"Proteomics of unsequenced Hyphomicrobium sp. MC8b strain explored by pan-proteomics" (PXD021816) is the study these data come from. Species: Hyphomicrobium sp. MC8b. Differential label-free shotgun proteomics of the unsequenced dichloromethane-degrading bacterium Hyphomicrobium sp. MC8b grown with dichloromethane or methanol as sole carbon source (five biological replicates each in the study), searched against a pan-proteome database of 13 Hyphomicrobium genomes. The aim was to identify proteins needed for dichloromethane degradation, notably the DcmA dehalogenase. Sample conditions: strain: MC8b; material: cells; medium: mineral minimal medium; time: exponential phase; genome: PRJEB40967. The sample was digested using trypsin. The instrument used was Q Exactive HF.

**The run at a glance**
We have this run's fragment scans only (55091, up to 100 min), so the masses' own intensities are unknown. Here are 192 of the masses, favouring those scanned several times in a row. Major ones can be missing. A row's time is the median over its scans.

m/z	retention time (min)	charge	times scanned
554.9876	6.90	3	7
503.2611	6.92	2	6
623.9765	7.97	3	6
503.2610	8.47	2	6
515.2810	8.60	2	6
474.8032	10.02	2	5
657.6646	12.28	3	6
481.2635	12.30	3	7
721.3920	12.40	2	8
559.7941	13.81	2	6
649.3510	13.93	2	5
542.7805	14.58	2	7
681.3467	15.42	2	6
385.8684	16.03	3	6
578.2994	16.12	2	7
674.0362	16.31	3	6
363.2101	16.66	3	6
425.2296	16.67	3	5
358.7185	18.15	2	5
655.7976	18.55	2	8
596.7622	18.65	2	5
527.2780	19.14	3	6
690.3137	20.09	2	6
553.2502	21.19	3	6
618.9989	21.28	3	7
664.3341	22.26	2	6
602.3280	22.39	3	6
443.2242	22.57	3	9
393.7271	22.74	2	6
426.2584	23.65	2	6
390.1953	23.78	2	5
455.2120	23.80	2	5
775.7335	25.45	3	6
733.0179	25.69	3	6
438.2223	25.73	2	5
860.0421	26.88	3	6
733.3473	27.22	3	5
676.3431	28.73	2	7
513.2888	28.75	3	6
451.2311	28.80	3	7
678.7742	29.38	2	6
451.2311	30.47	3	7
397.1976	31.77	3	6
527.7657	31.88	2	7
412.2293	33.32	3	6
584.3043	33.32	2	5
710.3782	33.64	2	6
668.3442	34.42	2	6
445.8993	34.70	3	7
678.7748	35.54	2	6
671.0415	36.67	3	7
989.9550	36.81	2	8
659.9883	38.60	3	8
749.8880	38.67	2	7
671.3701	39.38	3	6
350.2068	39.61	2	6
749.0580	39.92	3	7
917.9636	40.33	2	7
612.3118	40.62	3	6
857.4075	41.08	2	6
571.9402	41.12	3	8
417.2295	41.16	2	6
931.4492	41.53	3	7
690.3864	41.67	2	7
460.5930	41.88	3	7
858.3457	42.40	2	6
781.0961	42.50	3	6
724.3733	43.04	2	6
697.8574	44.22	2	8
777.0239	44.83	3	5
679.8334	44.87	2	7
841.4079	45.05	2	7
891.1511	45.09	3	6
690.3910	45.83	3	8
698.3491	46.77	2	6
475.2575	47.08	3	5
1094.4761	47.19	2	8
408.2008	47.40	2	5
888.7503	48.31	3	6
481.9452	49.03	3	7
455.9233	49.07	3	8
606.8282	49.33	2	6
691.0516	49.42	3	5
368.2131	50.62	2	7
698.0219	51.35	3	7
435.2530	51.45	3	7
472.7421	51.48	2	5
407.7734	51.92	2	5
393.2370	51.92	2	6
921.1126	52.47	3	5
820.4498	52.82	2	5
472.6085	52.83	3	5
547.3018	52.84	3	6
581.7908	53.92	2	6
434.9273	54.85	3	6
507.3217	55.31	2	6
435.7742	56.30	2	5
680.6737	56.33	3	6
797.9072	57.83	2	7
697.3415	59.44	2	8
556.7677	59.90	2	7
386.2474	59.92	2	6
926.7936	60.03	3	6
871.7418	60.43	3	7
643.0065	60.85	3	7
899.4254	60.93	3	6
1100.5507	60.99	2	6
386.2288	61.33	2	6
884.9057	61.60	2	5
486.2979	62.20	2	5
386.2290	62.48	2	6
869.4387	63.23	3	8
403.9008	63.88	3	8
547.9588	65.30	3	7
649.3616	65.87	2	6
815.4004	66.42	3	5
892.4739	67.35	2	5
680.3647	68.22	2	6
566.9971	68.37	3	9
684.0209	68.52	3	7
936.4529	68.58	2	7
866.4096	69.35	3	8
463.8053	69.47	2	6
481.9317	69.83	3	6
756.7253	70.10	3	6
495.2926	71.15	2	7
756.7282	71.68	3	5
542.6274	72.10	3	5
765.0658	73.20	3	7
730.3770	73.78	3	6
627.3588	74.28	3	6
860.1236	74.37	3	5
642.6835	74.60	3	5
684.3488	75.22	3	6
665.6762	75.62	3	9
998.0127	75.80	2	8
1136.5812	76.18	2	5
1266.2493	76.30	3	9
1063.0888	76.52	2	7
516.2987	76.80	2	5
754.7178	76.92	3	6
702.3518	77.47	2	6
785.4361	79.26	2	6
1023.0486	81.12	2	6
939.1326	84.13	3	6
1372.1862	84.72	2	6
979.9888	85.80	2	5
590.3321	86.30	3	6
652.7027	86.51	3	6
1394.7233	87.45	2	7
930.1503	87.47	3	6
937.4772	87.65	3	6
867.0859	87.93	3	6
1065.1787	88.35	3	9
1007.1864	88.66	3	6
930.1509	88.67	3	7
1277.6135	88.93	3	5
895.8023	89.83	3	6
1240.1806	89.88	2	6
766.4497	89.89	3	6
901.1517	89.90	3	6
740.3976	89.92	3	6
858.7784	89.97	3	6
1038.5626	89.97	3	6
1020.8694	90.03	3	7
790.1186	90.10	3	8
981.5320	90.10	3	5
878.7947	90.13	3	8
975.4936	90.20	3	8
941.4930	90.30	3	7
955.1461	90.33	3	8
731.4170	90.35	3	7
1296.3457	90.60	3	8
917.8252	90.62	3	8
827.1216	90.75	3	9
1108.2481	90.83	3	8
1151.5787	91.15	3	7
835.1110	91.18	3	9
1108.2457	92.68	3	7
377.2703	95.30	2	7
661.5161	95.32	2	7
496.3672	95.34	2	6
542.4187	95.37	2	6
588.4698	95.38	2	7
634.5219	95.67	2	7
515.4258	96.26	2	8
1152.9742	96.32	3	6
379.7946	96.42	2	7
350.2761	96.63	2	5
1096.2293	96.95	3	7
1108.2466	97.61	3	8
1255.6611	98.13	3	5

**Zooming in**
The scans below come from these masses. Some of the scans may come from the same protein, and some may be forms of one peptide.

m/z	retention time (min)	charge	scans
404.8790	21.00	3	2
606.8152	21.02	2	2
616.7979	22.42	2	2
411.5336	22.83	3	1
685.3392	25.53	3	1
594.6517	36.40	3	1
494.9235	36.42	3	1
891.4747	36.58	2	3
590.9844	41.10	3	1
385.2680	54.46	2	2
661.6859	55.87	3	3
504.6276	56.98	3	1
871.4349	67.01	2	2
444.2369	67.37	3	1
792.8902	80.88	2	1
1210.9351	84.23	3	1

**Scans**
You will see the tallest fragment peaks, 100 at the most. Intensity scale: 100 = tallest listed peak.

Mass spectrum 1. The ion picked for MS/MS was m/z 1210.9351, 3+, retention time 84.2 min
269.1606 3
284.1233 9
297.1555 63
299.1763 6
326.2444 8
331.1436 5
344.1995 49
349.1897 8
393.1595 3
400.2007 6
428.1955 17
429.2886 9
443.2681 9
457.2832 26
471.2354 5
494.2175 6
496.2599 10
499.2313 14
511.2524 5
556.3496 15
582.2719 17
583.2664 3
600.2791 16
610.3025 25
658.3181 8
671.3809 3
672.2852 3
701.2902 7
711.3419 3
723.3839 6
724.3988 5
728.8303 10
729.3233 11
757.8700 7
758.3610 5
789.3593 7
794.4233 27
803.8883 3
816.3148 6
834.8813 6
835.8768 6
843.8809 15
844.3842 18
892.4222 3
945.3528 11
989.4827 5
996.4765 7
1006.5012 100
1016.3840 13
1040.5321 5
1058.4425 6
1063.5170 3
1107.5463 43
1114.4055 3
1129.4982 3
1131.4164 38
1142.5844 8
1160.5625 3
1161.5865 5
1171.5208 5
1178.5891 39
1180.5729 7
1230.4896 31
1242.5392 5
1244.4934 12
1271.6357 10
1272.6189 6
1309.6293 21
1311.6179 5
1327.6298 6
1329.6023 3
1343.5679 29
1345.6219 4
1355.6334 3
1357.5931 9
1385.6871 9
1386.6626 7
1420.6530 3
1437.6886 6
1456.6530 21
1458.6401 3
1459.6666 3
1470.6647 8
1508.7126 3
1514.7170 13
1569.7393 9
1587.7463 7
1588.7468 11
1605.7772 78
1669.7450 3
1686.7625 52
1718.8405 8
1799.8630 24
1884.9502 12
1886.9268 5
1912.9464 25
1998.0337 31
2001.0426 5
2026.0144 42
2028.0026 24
Peptide call: MVILVDAEDRENEGDLIIPAQMATPDAINFMAK - near certain, 99%
From: 3,4-dihydroxy-2-butanone 4-phosphate synthase (ribB, A0A1I7NFE1, Hyphomicrobium facile)
Ion assignments:
349.1897 y3
496.2599 y4
610.3025 y5
723.3839 y6
794.4233 y7
1006.5012 y9
1107.5463 y10
1178.5891 y11
1309.6293 y12
1437.6886 y13
1508.7126 y14
1605.7772 y15
1718.8405 y16
1180.5729 y22++
1587.7463 y29++
344.1995 b3
457.2832 b4
556.3496 b5
671.3809 b6
1142.5844 b10
1271.6357 b11
1385.6871 b12
1514.7170 b13
757.8700 b13++
1686.7625 b15
843.8809 b15++
1799.8630 b16
1912.9464 b17
2026.0144 b18
1161.5865 b21++
892.4222 y8-NH3
989.4827 y9-NH3
1160.5625 y11-H2O
1420.6530 y13-NH3
1588.7468 y15-NH3
724.3988 b7-H2O
1669.7450 b15-NH3
834.8813 b15-H2O++
429.2886 a4
1998.0337 a18
284.1233 int(PDA)
297.1555 int(PAQ)
326.2444 int(VIL)
331.1436 int(AQM)
393.1595 int(NFM)
428.1955 int(PAQM)
499.2313 int(PAQMA)
511.2524 int(PDAIN)
600.2791 int(PAQMAT)
658.3181 int(PDAINF)
844.3842 b15++ 13C

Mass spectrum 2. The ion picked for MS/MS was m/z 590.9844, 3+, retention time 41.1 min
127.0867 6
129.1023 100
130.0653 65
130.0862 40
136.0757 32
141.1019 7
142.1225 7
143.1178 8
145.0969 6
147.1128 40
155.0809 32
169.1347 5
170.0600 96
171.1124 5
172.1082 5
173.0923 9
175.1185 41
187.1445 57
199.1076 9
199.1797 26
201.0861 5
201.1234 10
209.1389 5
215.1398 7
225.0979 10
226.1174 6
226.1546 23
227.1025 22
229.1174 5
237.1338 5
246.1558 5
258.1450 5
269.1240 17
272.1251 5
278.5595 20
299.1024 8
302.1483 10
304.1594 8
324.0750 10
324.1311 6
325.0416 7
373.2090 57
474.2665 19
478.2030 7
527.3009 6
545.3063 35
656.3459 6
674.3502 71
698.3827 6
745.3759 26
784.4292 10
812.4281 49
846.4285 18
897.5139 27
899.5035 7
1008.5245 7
Peptide call: LREAVEGGLTAEAAVER - near certain, 99%
From: phosphoenolpyruvate--protein phosphotransferase (SAMN04488557_3643, A0A1I7NUA9, Hyphomicrobium facile)
Ion assignments:
175.1185 y1
304.1594 y2
474.2665 y4
545.3063 y5
674.3502 y6
745.3759 y7
846.4285 y8
698.3827 b6
812.4281 b8
527.3009 y5-H2O
656.3459 y6-H2O
127.0867 b2-NH3++
784.4292 a8
272.1251 int(AEA)

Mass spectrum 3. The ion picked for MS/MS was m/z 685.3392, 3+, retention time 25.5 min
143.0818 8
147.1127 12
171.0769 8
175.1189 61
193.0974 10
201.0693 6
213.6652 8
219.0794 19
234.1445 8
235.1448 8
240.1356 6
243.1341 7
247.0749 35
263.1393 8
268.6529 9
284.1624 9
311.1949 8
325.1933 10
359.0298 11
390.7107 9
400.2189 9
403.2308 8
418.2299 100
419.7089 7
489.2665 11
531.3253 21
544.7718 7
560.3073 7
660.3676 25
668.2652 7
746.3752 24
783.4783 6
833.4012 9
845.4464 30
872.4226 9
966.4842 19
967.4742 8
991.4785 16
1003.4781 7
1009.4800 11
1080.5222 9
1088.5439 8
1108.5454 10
Peptide call: HLREIMADGGEGQEKLDR - near certain, 99%
From: phosphoenolpyruvate--protein phosphotransferase (SAMN04488557_3643, A0A1I7NUA9, Hyphomicrobium facile)
Ion assignments:
175.1189 y1
403.2308 y3
531.3253 y4
660.3676 y5
845.4464 y7
1088.5439 y10
544.7718 y10++
268.6529 b4++
325.1933 b5++
390.7107 b6++
966.4842 b8
1080.5222 b10

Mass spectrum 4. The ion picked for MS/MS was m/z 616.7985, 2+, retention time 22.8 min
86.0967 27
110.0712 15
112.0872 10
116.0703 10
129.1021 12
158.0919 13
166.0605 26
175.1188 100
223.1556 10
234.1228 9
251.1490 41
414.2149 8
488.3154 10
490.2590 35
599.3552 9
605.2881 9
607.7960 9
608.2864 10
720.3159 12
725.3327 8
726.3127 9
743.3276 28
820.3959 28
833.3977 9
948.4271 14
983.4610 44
Peptide call: QRDLDDLSDR - near certain, 99%
From: phosphoenolpyruvate--protein phosphotransferase (SAMN04488557_3643, A0A1I7NUA9, Hyphomicrobium facile)
Ion assignments:
175.1188 y1
490.2590 y4
605.2881 y5
720.3159 y6
833.3977 y7
948.4271 y8
743.3276 b6
158.0919 y1-NH3
607.7960 precursor-H2O++
608.2864 precursor-NH3++
86.0967 immonium L/I
112.0872 immonium R-NH3

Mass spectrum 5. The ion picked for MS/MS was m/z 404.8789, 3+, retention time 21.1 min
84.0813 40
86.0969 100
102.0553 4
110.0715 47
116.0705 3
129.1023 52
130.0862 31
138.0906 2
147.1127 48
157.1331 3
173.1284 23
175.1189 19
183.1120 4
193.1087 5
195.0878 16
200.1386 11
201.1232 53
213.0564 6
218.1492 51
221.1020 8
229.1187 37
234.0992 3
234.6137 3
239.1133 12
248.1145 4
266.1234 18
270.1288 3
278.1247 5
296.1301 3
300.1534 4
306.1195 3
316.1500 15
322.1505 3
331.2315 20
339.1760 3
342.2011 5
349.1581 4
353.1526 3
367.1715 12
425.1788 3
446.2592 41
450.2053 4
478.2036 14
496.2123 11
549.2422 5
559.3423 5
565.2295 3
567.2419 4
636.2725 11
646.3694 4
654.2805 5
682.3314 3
Peptide call: AGHTEASIDLAK - near certain, 99%
From: 3,4-dihydroxy-2-butanone 4-phosphate synthase (ribB, A0A1I7NFE1, Hyphomicrobium facile)
Ion assignments:
147.1127 y1
218.1492 y2
331.2315 y3
446.2592 y4
559.3423 y5
646.3694 y6
266.1234 b3
367.1715 b4
496.2123 b5
654.2805 b7
129.1023 y1-H2O
130.0862 y1-NH3
200.1386 y2-H2O
201.1232 y2-NH3
248.1145 b3-H2O
349.1581 b4-H2O
478.2036 b5-H2O
549.2422 b6-H2O
636.2725 b7-H2O
339.1760 a4
195.0878 int(GH)
221.1020 int(HT-H2O)
229.1187 int(ID)
239.1133 int(HT)
300.1534 int(DLA)
316.1500 int(SID)
342.2011 int(IDL)
425.1788 int(GHTE)
84.0813 immonium K-NH3
86.0969 immonium L/I
102.0553 immonium E
110.0715 immonium H

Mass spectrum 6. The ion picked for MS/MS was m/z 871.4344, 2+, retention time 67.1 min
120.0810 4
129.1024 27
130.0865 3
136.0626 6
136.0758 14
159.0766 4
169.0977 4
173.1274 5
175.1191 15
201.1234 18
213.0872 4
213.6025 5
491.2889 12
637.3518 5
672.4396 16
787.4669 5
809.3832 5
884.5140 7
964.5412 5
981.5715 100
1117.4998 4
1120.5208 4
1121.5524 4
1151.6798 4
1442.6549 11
Peptide call: SSEDDGGLPPDTILVAR - very likely, 90%
From: phosphoenolpyruvate--protein phosphotransferase (SAMN04488557_3643, A0A1I7NUA9, Hyphomicrobium facile)
Ion assignments:
175.1191 y1
672.4396 y6
787.4669 y7
884.5140 y8
981.5715 y9
491.2889 y9++
1151.6798 y11
964.5412 y9-NH3
213.0872 int(PD)
637.3518 int(PPDTIL)

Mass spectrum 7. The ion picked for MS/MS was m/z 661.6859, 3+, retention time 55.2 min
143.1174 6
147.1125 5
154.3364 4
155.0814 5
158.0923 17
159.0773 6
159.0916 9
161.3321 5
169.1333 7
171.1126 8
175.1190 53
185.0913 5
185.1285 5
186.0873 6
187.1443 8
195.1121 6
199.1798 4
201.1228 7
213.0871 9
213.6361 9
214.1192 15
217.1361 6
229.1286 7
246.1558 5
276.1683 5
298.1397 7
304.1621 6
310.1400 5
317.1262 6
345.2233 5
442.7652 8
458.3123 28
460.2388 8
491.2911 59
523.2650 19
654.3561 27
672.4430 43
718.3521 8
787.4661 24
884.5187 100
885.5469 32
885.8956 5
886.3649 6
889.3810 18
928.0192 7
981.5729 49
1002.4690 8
Against scan 6, the neutral mass is about 241.18 Da heavier. Shared peaks include scan 6's y1, y6, y7, y8, y9 and y9++.
Peptide call: LKSSEDDGGLPPDTILVAR - near certain, 99%
From: phosphoenolpyruvate--protein phosphotransferase (SAMN04488557_3643, A0A1I7NUA9, Hyphomicrobium facile)
Ion assignments:
175.1190 y1
246.1558 y2
345.2233 y3
458.3123 y4
672.4430 y6
787.4661 y7
884.5187 y8
442.7652 y8++
981.5729 y9
491.2911 y9++
889.3810 b9
1002.4690 b10
158.0923 y1-NH3
229.1286 y2-NH3
143.1174 int(GL-CO)
171.1126 int(GL)
185.0913 int(PD-CO)
195.1121 int(PP)
213.0871 int(PD)
310.1400 int(PPD)

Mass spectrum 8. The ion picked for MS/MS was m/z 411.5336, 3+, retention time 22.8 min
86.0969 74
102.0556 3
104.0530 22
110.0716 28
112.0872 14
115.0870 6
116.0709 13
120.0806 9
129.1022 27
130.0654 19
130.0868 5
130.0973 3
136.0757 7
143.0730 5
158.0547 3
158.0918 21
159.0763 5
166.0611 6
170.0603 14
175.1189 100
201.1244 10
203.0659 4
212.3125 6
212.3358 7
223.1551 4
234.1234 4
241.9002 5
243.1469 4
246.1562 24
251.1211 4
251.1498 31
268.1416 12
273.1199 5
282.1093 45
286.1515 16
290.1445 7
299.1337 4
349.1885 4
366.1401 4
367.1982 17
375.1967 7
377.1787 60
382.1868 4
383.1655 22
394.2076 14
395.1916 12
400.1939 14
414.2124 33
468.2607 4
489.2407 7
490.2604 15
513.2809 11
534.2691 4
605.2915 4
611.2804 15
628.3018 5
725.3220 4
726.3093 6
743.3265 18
The same neutral mass as scan 4, in a different charge state and at about the same time. Recurring here: that scan's b6, y1, y4 and y5.
Peptide call: QRDLDDLSDR - near certain, 99%
From: phosphoenolpyruvate--protein phosphotransferase (SAMN04488557_3643, A0A1I7NUA9, Hyphomicrobium facile)
Ion assignments:
175.1189 y1
290.1445 y2
377.1787 y3
490.2604 y4
605.2915 y5
400.1939 b3
513.2809 b4
628.3018 b5
743.3265 b6
158.0918 y1-NH3
273.1199 y2-NH3
268.1416 b2-NH3
382.1868 b3-H2O
383.1655 b3-NH3
611.2804 b5-NH3
725.3220 b6-H2O
726.3093 b6-NH3
201.1244 int(LS)
203.0659 int(SD)
86.0969 immonium L/I
112.0872 immonium R-NH3

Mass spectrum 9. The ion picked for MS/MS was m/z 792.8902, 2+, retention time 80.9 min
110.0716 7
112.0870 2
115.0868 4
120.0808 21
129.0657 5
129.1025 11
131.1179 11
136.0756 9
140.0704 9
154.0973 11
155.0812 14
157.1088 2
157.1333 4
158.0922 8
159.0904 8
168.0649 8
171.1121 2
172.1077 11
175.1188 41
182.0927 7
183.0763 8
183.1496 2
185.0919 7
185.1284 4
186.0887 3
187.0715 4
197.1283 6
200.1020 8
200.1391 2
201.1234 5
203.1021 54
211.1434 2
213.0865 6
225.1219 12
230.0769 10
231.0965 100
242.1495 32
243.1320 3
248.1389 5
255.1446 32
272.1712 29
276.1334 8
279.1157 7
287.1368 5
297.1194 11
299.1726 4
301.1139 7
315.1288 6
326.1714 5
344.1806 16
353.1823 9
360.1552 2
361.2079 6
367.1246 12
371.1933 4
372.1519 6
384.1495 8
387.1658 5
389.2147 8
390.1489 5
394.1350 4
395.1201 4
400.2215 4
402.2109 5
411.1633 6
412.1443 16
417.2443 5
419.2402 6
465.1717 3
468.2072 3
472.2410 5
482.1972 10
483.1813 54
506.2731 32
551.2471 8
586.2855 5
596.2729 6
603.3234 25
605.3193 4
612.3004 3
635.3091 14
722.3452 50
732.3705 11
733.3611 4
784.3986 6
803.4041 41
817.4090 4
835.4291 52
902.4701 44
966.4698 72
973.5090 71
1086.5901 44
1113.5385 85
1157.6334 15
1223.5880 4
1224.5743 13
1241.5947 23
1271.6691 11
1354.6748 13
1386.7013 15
Peptide call: TELQFMLSESFPR - near certain, 99%
From: phosphoenolpyruvate--protein phosphotransferase (SAMN04488557_3643, A0A1I7NUA9, Hyphomicrobium facile)
Ion assignments:
175.1188 y1
272.1712 y2
419.2402 y3
506.2731 y4
635.3091 y5
722.3452 y6
835.4291 y7
966.4698 y8
1113.5385 y9
1241.5947 y10
1354.6748 y11
231.0965 b2
344.1806 b3
472.2410 b4
157.1088 y1-H2O
158.0922 y1-NH3
255.1446 y2-NH3
402.2109 y3-NH3
1223.5880 y10-H2O
1224.5743 y10-NH3
612.3004 y10-H2O++
733.3611 y12-H2O++
213.0865 b2-H2O
326.1714 b3-H2O
203.1021 a2
201.1234 int(LS)
225.1219 int(EL-H2O)
242.1495 int(LQ)
243.1320 int(EL)
248.1389 int(QF-CO)
276.1334 int(QF)
279.1157 int(FM)
353.1823 int(ELQ-H2O)
371.1933 int(ELQ)
389.2147 int(LQF)
112.0870 immonium R-NH3
120.0808 immonium F

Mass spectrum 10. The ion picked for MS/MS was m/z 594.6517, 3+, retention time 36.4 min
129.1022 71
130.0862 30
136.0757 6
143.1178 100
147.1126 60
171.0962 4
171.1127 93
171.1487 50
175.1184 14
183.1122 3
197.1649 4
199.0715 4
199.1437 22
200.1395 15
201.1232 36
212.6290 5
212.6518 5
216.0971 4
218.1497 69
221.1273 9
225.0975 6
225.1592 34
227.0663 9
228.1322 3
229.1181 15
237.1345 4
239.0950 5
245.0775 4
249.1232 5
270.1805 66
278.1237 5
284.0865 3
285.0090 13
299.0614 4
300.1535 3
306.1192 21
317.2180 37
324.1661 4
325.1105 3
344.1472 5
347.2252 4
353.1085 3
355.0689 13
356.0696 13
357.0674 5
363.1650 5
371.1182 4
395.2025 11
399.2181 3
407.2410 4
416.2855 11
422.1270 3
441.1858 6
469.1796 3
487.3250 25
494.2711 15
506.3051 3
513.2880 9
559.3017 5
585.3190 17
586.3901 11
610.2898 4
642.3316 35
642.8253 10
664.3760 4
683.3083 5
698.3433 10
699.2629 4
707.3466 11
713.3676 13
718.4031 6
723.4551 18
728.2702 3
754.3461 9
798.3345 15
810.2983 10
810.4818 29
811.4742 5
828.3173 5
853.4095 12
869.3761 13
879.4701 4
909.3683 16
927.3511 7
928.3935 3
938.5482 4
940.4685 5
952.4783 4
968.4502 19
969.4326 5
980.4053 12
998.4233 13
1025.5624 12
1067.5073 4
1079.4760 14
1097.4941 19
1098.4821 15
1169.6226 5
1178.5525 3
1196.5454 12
Peptide call: GLVVEDGSSQSHVAVVAK - near certain, 99%
From: phosphoenolpyruvate--protein phosphotransferase (SAMN04488557_3643, A0A1I7NUA9, Hyphomicrobium facile)
Ion assignments:
147.1126 y1
218.1497 y2
317.2180 y3
416.2855 y4
487.3250 y5
586.3901 y6
723.4551 y7
810.4818 y8
938.5482 y9
1025.5624 y10
513.2880 y10++
1169.6226 y12
585.3190 y12++
642.8253 y13++
707.3466 y14++
171.1127 b2
270.1805 b3
1196.5454 b12
129.1022 y1-H2O
130.0862 y1-NH3
200.1395 y2-H2O
201.1232 y2-NH3
698.3433 y14-H2O++
1178.5525 b12-H2O
143.1178 a2
171.1487 int(VV-CO)
199.1437 int(VV)
216.0971 int(SQ)
225.0975 int(SH)
227.0663 int(ED-H2O)
229.1181 int(VE)
237.1345 int(HV)
245.0775 int(ED)
324.1661 int(SHV)
344.1472 int(VED)
395.2025 int(SHVA)
407.2410 int(HVAV)

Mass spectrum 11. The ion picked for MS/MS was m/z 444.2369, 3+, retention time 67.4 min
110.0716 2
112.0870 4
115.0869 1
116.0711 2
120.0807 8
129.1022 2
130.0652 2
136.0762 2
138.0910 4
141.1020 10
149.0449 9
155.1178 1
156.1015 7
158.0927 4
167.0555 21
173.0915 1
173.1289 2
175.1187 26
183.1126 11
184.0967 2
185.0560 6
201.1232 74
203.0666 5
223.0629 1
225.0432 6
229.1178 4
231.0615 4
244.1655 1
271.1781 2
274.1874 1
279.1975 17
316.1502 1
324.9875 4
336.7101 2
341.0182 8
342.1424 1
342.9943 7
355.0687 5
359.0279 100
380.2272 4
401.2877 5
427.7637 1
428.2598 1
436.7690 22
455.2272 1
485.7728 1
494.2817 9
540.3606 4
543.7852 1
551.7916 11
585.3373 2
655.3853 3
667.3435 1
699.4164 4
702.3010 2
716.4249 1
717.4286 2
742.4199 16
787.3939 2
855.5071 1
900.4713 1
Peptide call: DLDDLSDRLLR - near certain, 99%
From: phosphoenolpyruvate--protein phosphotransferase (SAMN04488557_3643, A0A1I7NUA9, Hyphomicrobium facile)
Ion assignments:
175.1187 y1
401.2877 y3
279.1975 y4++
336.7101 y5++
380.2272 y6++
436.7690 y7++
494.2817 y8++
551.7916 y9++
229.1178 b2
158.0927 y1-NH3
271.1781 y2-NH3
540.3606 y4-NH3
655.3853 y5-NH3
742.4199 y6-NH3
855.5071 y7-NH3
427.7637 y7-H2O++
428.2598 y7-NH3++
485.7728 y8-NH3++
201.1232 a2
316.1502 a3
185.0560 int(SD-H2O)
203.0666 int(SD)
231.0615 int(DD)
112.0870 immonium R-NH3

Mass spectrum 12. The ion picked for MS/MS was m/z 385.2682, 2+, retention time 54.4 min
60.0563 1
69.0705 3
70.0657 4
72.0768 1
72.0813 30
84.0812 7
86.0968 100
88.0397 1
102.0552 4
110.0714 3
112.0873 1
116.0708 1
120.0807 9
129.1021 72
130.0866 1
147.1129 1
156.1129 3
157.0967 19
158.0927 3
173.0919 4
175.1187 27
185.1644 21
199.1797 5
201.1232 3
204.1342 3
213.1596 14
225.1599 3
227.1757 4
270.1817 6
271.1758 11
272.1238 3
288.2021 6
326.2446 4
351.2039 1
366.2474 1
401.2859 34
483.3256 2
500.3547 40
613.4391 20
Peptide call: GVLVLIR - very likely, 95%
From: 3,4-dihydroxy-2-butanone 4-phosphate synthase (ribB, A0A1I7NFE1, Hyphomicrobium facile)
Ion assignments:
175.1187 y1
288.2021 y2
401.2859 y3
500.3547 y4
613.4391 y5
157.0967 b2
270.1817 b3
158.0927 y1-NH3
271.1758 y2-NH3
483.3256 y4-NH3
129.1021 a2
185.1644 int(VL-CO)
199.1797 int(LI-CO)
213.1596 int(VL)
227.1757 int(LI)
326.2446 int(LVL)
72.0813 immonium V
86.0968 immonium L/I
112.0873 immonium R-NH3

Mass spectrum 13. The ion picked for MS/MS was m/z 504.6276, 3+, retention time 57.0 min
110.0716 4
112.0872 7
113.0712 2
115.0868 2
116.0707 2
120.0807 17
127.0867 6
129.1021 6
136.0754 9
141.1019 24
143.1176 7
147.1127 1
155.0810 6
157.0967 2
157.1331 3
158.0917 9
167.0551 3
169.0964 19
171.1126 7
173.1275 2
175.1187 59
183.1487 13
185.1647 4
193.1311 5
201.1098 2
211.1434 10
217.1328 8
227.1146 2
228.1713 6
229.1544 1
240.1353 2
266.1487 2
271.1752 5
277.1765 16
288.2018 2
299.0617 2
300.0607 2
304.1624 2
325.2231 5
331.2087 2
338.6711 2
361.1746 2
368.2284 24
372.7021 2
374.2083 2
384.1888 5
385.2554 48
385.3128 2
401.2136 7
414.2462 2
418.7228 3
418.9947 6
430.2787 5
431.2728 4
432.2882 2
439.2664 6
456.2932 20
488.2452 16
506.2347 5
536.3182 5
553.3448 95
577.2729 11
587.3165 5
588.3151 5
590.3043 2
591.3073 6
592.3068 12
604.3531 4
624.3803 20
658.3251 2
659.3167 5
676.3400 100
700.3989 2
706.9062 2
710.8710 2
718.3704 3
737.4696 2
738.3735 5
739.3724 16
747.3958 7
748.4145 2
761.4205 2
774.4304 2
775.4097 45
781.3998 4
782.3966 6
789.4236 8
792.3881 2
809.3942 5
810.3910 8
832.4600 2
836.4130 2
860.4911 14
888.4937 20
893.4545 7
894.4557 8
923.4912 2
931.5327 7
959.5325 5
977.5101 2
Peptide call: VASRFDVLAPAPLR - near certain, 99%
From: phosphoenolpyruvate--protein phosphotransferase (SAMN04488557_3643, A0A1I7NUA9, Hyphomicrobium facile)
Ion assignments:
175.1187 y1
288.2018 y2
385.2554 y3
193.1311 y3++
456.2932 y4
553.3448 y5
277.1765 y5++
624.3803 y6
737.4696 y7
706.9062 y13++
171.1126 b2
414.2462 b4
676.3400 b6
338.6711 b6++
775.4097 b7
888.4937 b8
959.5325 b9
158.0917 y1-NH3
271.1752 y2-NH3
368.2284 y3-NH3
439.2664 y4-NH3
536.3182 y5-NH3
240.1353 b3-H2O
658.3251 b6-H2O
659.3167 b6-NH3
143.1176 a2
931.5327 a9
141.1019 int(AP-CO)
169.0964 int(AP)
183.1487 int(PL-CO)
211.1434 int(PL)
266.1487 int(PAP)
506.2347 int(SRFD)
112.0872 immonium R-NH3
120.0807 immonium F
Likely also present: AGTFRFELVSPER, charge 3, m/z 503.60; its peaks: y2 304.1624, y3 401.2136, y4 488.2452, y5 587.3165, y6 700.3989, b7 809.3942

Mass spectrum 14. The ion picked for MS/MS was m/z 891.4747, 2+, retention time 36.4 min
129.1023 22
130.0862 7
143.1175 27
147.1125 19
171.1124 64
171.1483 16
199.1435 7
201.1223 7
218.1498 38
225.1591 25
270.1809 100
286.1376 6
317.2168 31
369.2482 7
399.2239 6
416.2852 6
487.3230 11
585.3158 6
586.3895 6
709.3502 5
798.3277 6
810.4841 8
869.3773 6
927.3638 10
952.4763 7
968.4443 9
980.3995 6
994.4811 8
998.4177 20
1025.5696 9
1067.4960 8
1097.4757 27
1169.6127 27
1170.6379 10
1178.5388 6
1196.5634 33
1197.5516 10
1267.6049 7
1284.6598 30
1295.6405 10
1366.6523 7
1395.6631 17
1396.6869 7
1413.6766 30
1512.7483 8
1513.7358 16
The same neutral mass as scan 10, at another charge and at about the same time. The peaks in common include scan 10's y3, y4, y5, y6, y8, y10, y12 and y12++.
Peptide call: GLVVEDGSSQSHVAVVAK - near certain, 99%
From: phosphoenolpyruvate--protein phosphotransferase (SAMN04488557_3643, A0A1I7NUA9, Hyphomicrobium facile)
Ion assignments:
147.1125 y1
218.1498 y2
317.2168 y3
416.2852 y4
487.3230 y5
586.3895 y6
810.4841 y8
1025.5696 y10
1169.6127 y12
585.3158 y12++
1284.6598 y13
1413.6766 y14
1512.7483 y15
171.1124 b2
270.1809 b3
369.2482 b4
1196.5634 b12
1366.6523 b14
129.1023 y1-H2O
130.0862 y1-NH3
201.1223 y2-NH3
1395.6631 y14-H2O
1178.5388 b12-H2O
143.1175 a2
171.1483 int(VV-CO)
199.1435 int(VV)

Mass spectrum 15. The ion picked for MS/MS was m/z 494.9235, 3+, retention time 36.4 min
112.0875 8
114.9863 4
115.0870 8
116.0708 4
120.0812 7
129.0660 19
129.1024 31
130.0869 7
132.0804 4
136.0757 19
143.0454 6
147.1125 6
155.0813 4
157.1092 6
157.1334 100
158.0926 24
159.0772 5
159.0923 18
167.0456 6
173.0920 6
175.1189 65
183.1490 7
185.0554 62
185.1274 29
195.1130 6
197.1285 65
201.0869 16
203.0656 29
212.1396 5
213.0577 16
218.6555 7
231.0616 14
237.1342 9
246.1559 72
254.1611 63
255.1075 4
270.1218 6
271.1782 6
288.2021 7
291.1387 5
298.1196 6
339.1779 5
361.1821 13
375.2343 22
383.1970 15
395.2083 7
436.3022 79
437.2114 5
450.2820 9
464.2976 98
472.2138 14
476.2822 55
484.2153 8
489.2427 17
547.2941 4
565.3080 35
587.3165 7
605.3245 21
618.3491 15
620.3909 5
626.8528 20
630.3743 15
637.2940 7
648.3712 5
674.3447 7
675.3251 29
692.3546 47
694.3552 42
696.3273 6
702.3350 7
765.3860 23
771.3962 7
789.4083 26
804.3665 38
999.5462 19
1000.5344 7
Peptide call: DDPRPLPSETSLR - near certain, 99%
From: phosphoenolpyruvate--protein phosphotransferase (SAMN04488557_3643, A0A1I7NUA9, Hyphomicrobium facile)
Ion assignments:
175.1189 y1
288.2021 y2
375.2343 y3
476.2822 y4
605.3245 y5
692.3546 y6
789.4083 y7
395.2083 y7++
999.5462 y9
626.8528 y11++
231.0616 b2
484.2153 b4
291.1387 b5++
694.3552 b6
157.1092 y1-H2O
158.0926 y1-NH3
271.1782 y2-NH3
587.3165 y5-H2O
674.3447 y6-H2O
675.3251 y6-NH3
771.3962 y7-H2O
203.0656 a2
489.2427 precursor-NH3+++
464.2976 int(PRPL)
112.0875 immonium R-NH3

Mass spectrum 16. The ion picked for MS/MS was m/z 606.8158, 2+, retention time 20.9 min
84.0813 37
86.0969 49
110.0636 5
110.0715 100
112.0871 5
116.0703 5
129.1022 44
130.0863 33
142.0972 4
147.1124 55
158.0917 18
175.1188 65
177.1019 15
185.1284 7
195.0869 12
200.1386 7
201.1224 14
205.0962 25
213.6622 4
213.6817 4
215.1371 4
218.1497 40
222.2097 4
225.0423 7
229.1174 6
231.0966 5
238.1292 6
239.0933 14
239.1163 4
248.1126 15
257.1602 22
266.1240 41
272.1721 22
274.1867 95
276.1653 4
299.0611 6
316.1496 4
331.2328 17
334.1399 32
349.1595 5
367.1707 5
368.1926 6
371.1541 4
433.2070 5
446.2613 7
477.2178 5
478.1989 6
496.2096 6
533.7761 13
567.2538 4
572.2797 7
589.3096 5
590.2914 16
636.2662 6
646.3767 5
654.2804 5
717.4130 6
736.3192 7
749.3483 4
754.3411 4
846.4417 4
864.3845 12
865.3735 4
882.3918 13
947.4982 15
Same neutral mass as scan 5, in a different charge state and at about the same time. Recurring here: scan 5's b4, b5, b7, y1, y2, y3, y4 and y6.
Peptide call: AGHTEASIDLAK - near certain, 99%
From: 3,4-dihydroxy-2-butanone 4-phosphate synthase (ribB, A0A1I7NFE1, Hyphomicrobium facile)
Ion assignments:
147.1124 y1
218.1497 y2
331.2328 y3
446.2613 y4
646.3767 y6
717.4130 y7
846.4417 y8
947.4982 y9
266.1240 b3
367.1707 b4
496.2096 b5
567.2538 b6
654.2804 b7
882.3918 b9
129.1022 y1-H2O
130.0863 y1-NH3
200.1386 y2-H2O
201.1224 y2-NH3
533.7761 y10-H2O++
248.1126 b3-H2O
349.1595 b4-H2O
478.1989 b5-H2O
636.2662 b7-H2O
749.3483 b8-H2O
864.3845 b9-H2O
238.1292 a3
185.1284 int(LA)
195.0869 int(GH)
229.1174 int(ID)
231.0966 int(TE)
316.1496 int(SID)
84.0813 immonium K-NH3
86.0969 immonium L/I
110.0715 immonium H

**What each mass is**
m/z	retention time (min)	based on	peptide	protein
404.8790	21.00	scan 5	AGHTEASIDLAK	ribB
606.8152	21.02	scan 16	AGHTEASIDLAK	ribB
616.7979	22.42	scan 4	QRDLDDLSDR	phosphoenolpyruvate--protein phosphotransferase (A0A1I7NUA9)
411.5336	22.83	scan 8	QRDLDDLSDR	phosphoenolpyruvate--protein phosphotransferase (A0A1I7NUA9)
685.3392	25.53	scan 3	HLREIMADGGEGQEKLDR	phosphoenolpyruvate--protein phosphotransferase (A0A1I7NUA9)
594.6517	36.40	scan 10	GLVVEDGSSQSHVAVVAK	phosphoenolpyruvate--protein phosphotransferase (A0A1I7NUA9)
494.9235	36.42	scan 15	DDPRPLPSETSLR	phosphoenolpyruvate--protein phosphotransferase (A0A1I7NUA9)
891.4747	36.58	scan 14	GLVVEDGSSQSHVAVVAK	phosphoenolpyruvate--protein phosphotransferase (A0A1I7NUA9)
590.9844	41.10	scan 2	LREAVEGGLTAEAAVER	phosphoenolpyruvate--protein phosphotransferase (A0A1I7NUA9)
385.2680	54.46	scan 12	GVLVLIR	ribB
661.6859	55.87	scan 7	LKSSEDDGGLPPDTILVAR	phosphoenolpyruvate--protein phosphotransferase (A0A1I7NUA9)
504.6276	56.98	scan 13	VASRFDVLAPAPLR	phosphoenolpyruvate--protein phosphotransferase (A0A1I7NUA9)
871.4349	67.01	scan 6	SSEDDGGLPPDTILVAR	phosphoenolpyruvate--protein phosphotransferase (A0A1I7NUA9)
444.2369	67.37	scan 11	DLDDLSDRLLR	phosphoenolpyruvate--protein phosphotransferase (A0A1I7NUA9)
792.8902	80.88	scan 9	TELQFMLSESFPR	phosphoenolpyruvate--protein phosphotransferase (A0A1I7NUA9)
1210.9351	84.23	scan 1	MVILVDAEDRENEGDLIIPAQMATPDAINFMAK	ribB

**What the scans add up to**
- Scans 1, 5, 12 and 16: 3 peptides of 3,4-dihydroxy-2-butanone 4-phosphate synthase (ribB, A0A1I7NFE1, Hyphomicrobium facile). These scans cover residues 32-64, 155-166 and 303-309 of its 384 residues.
- Scans 2, 3, 4, 6, 7, 8, 9, 10, 11, 13, 14 and 15: 10 peptides of phosphoenolpyruvate--protein phosphotransferase (SAMN04488557_3643, A0A1I7NUA9, Hyphomicrobium facile). These scans cover residues 6-18, 23-40, 275-291, 312-324, 330-348, 365-382, 484-496 and 657-670 of its 764 residues.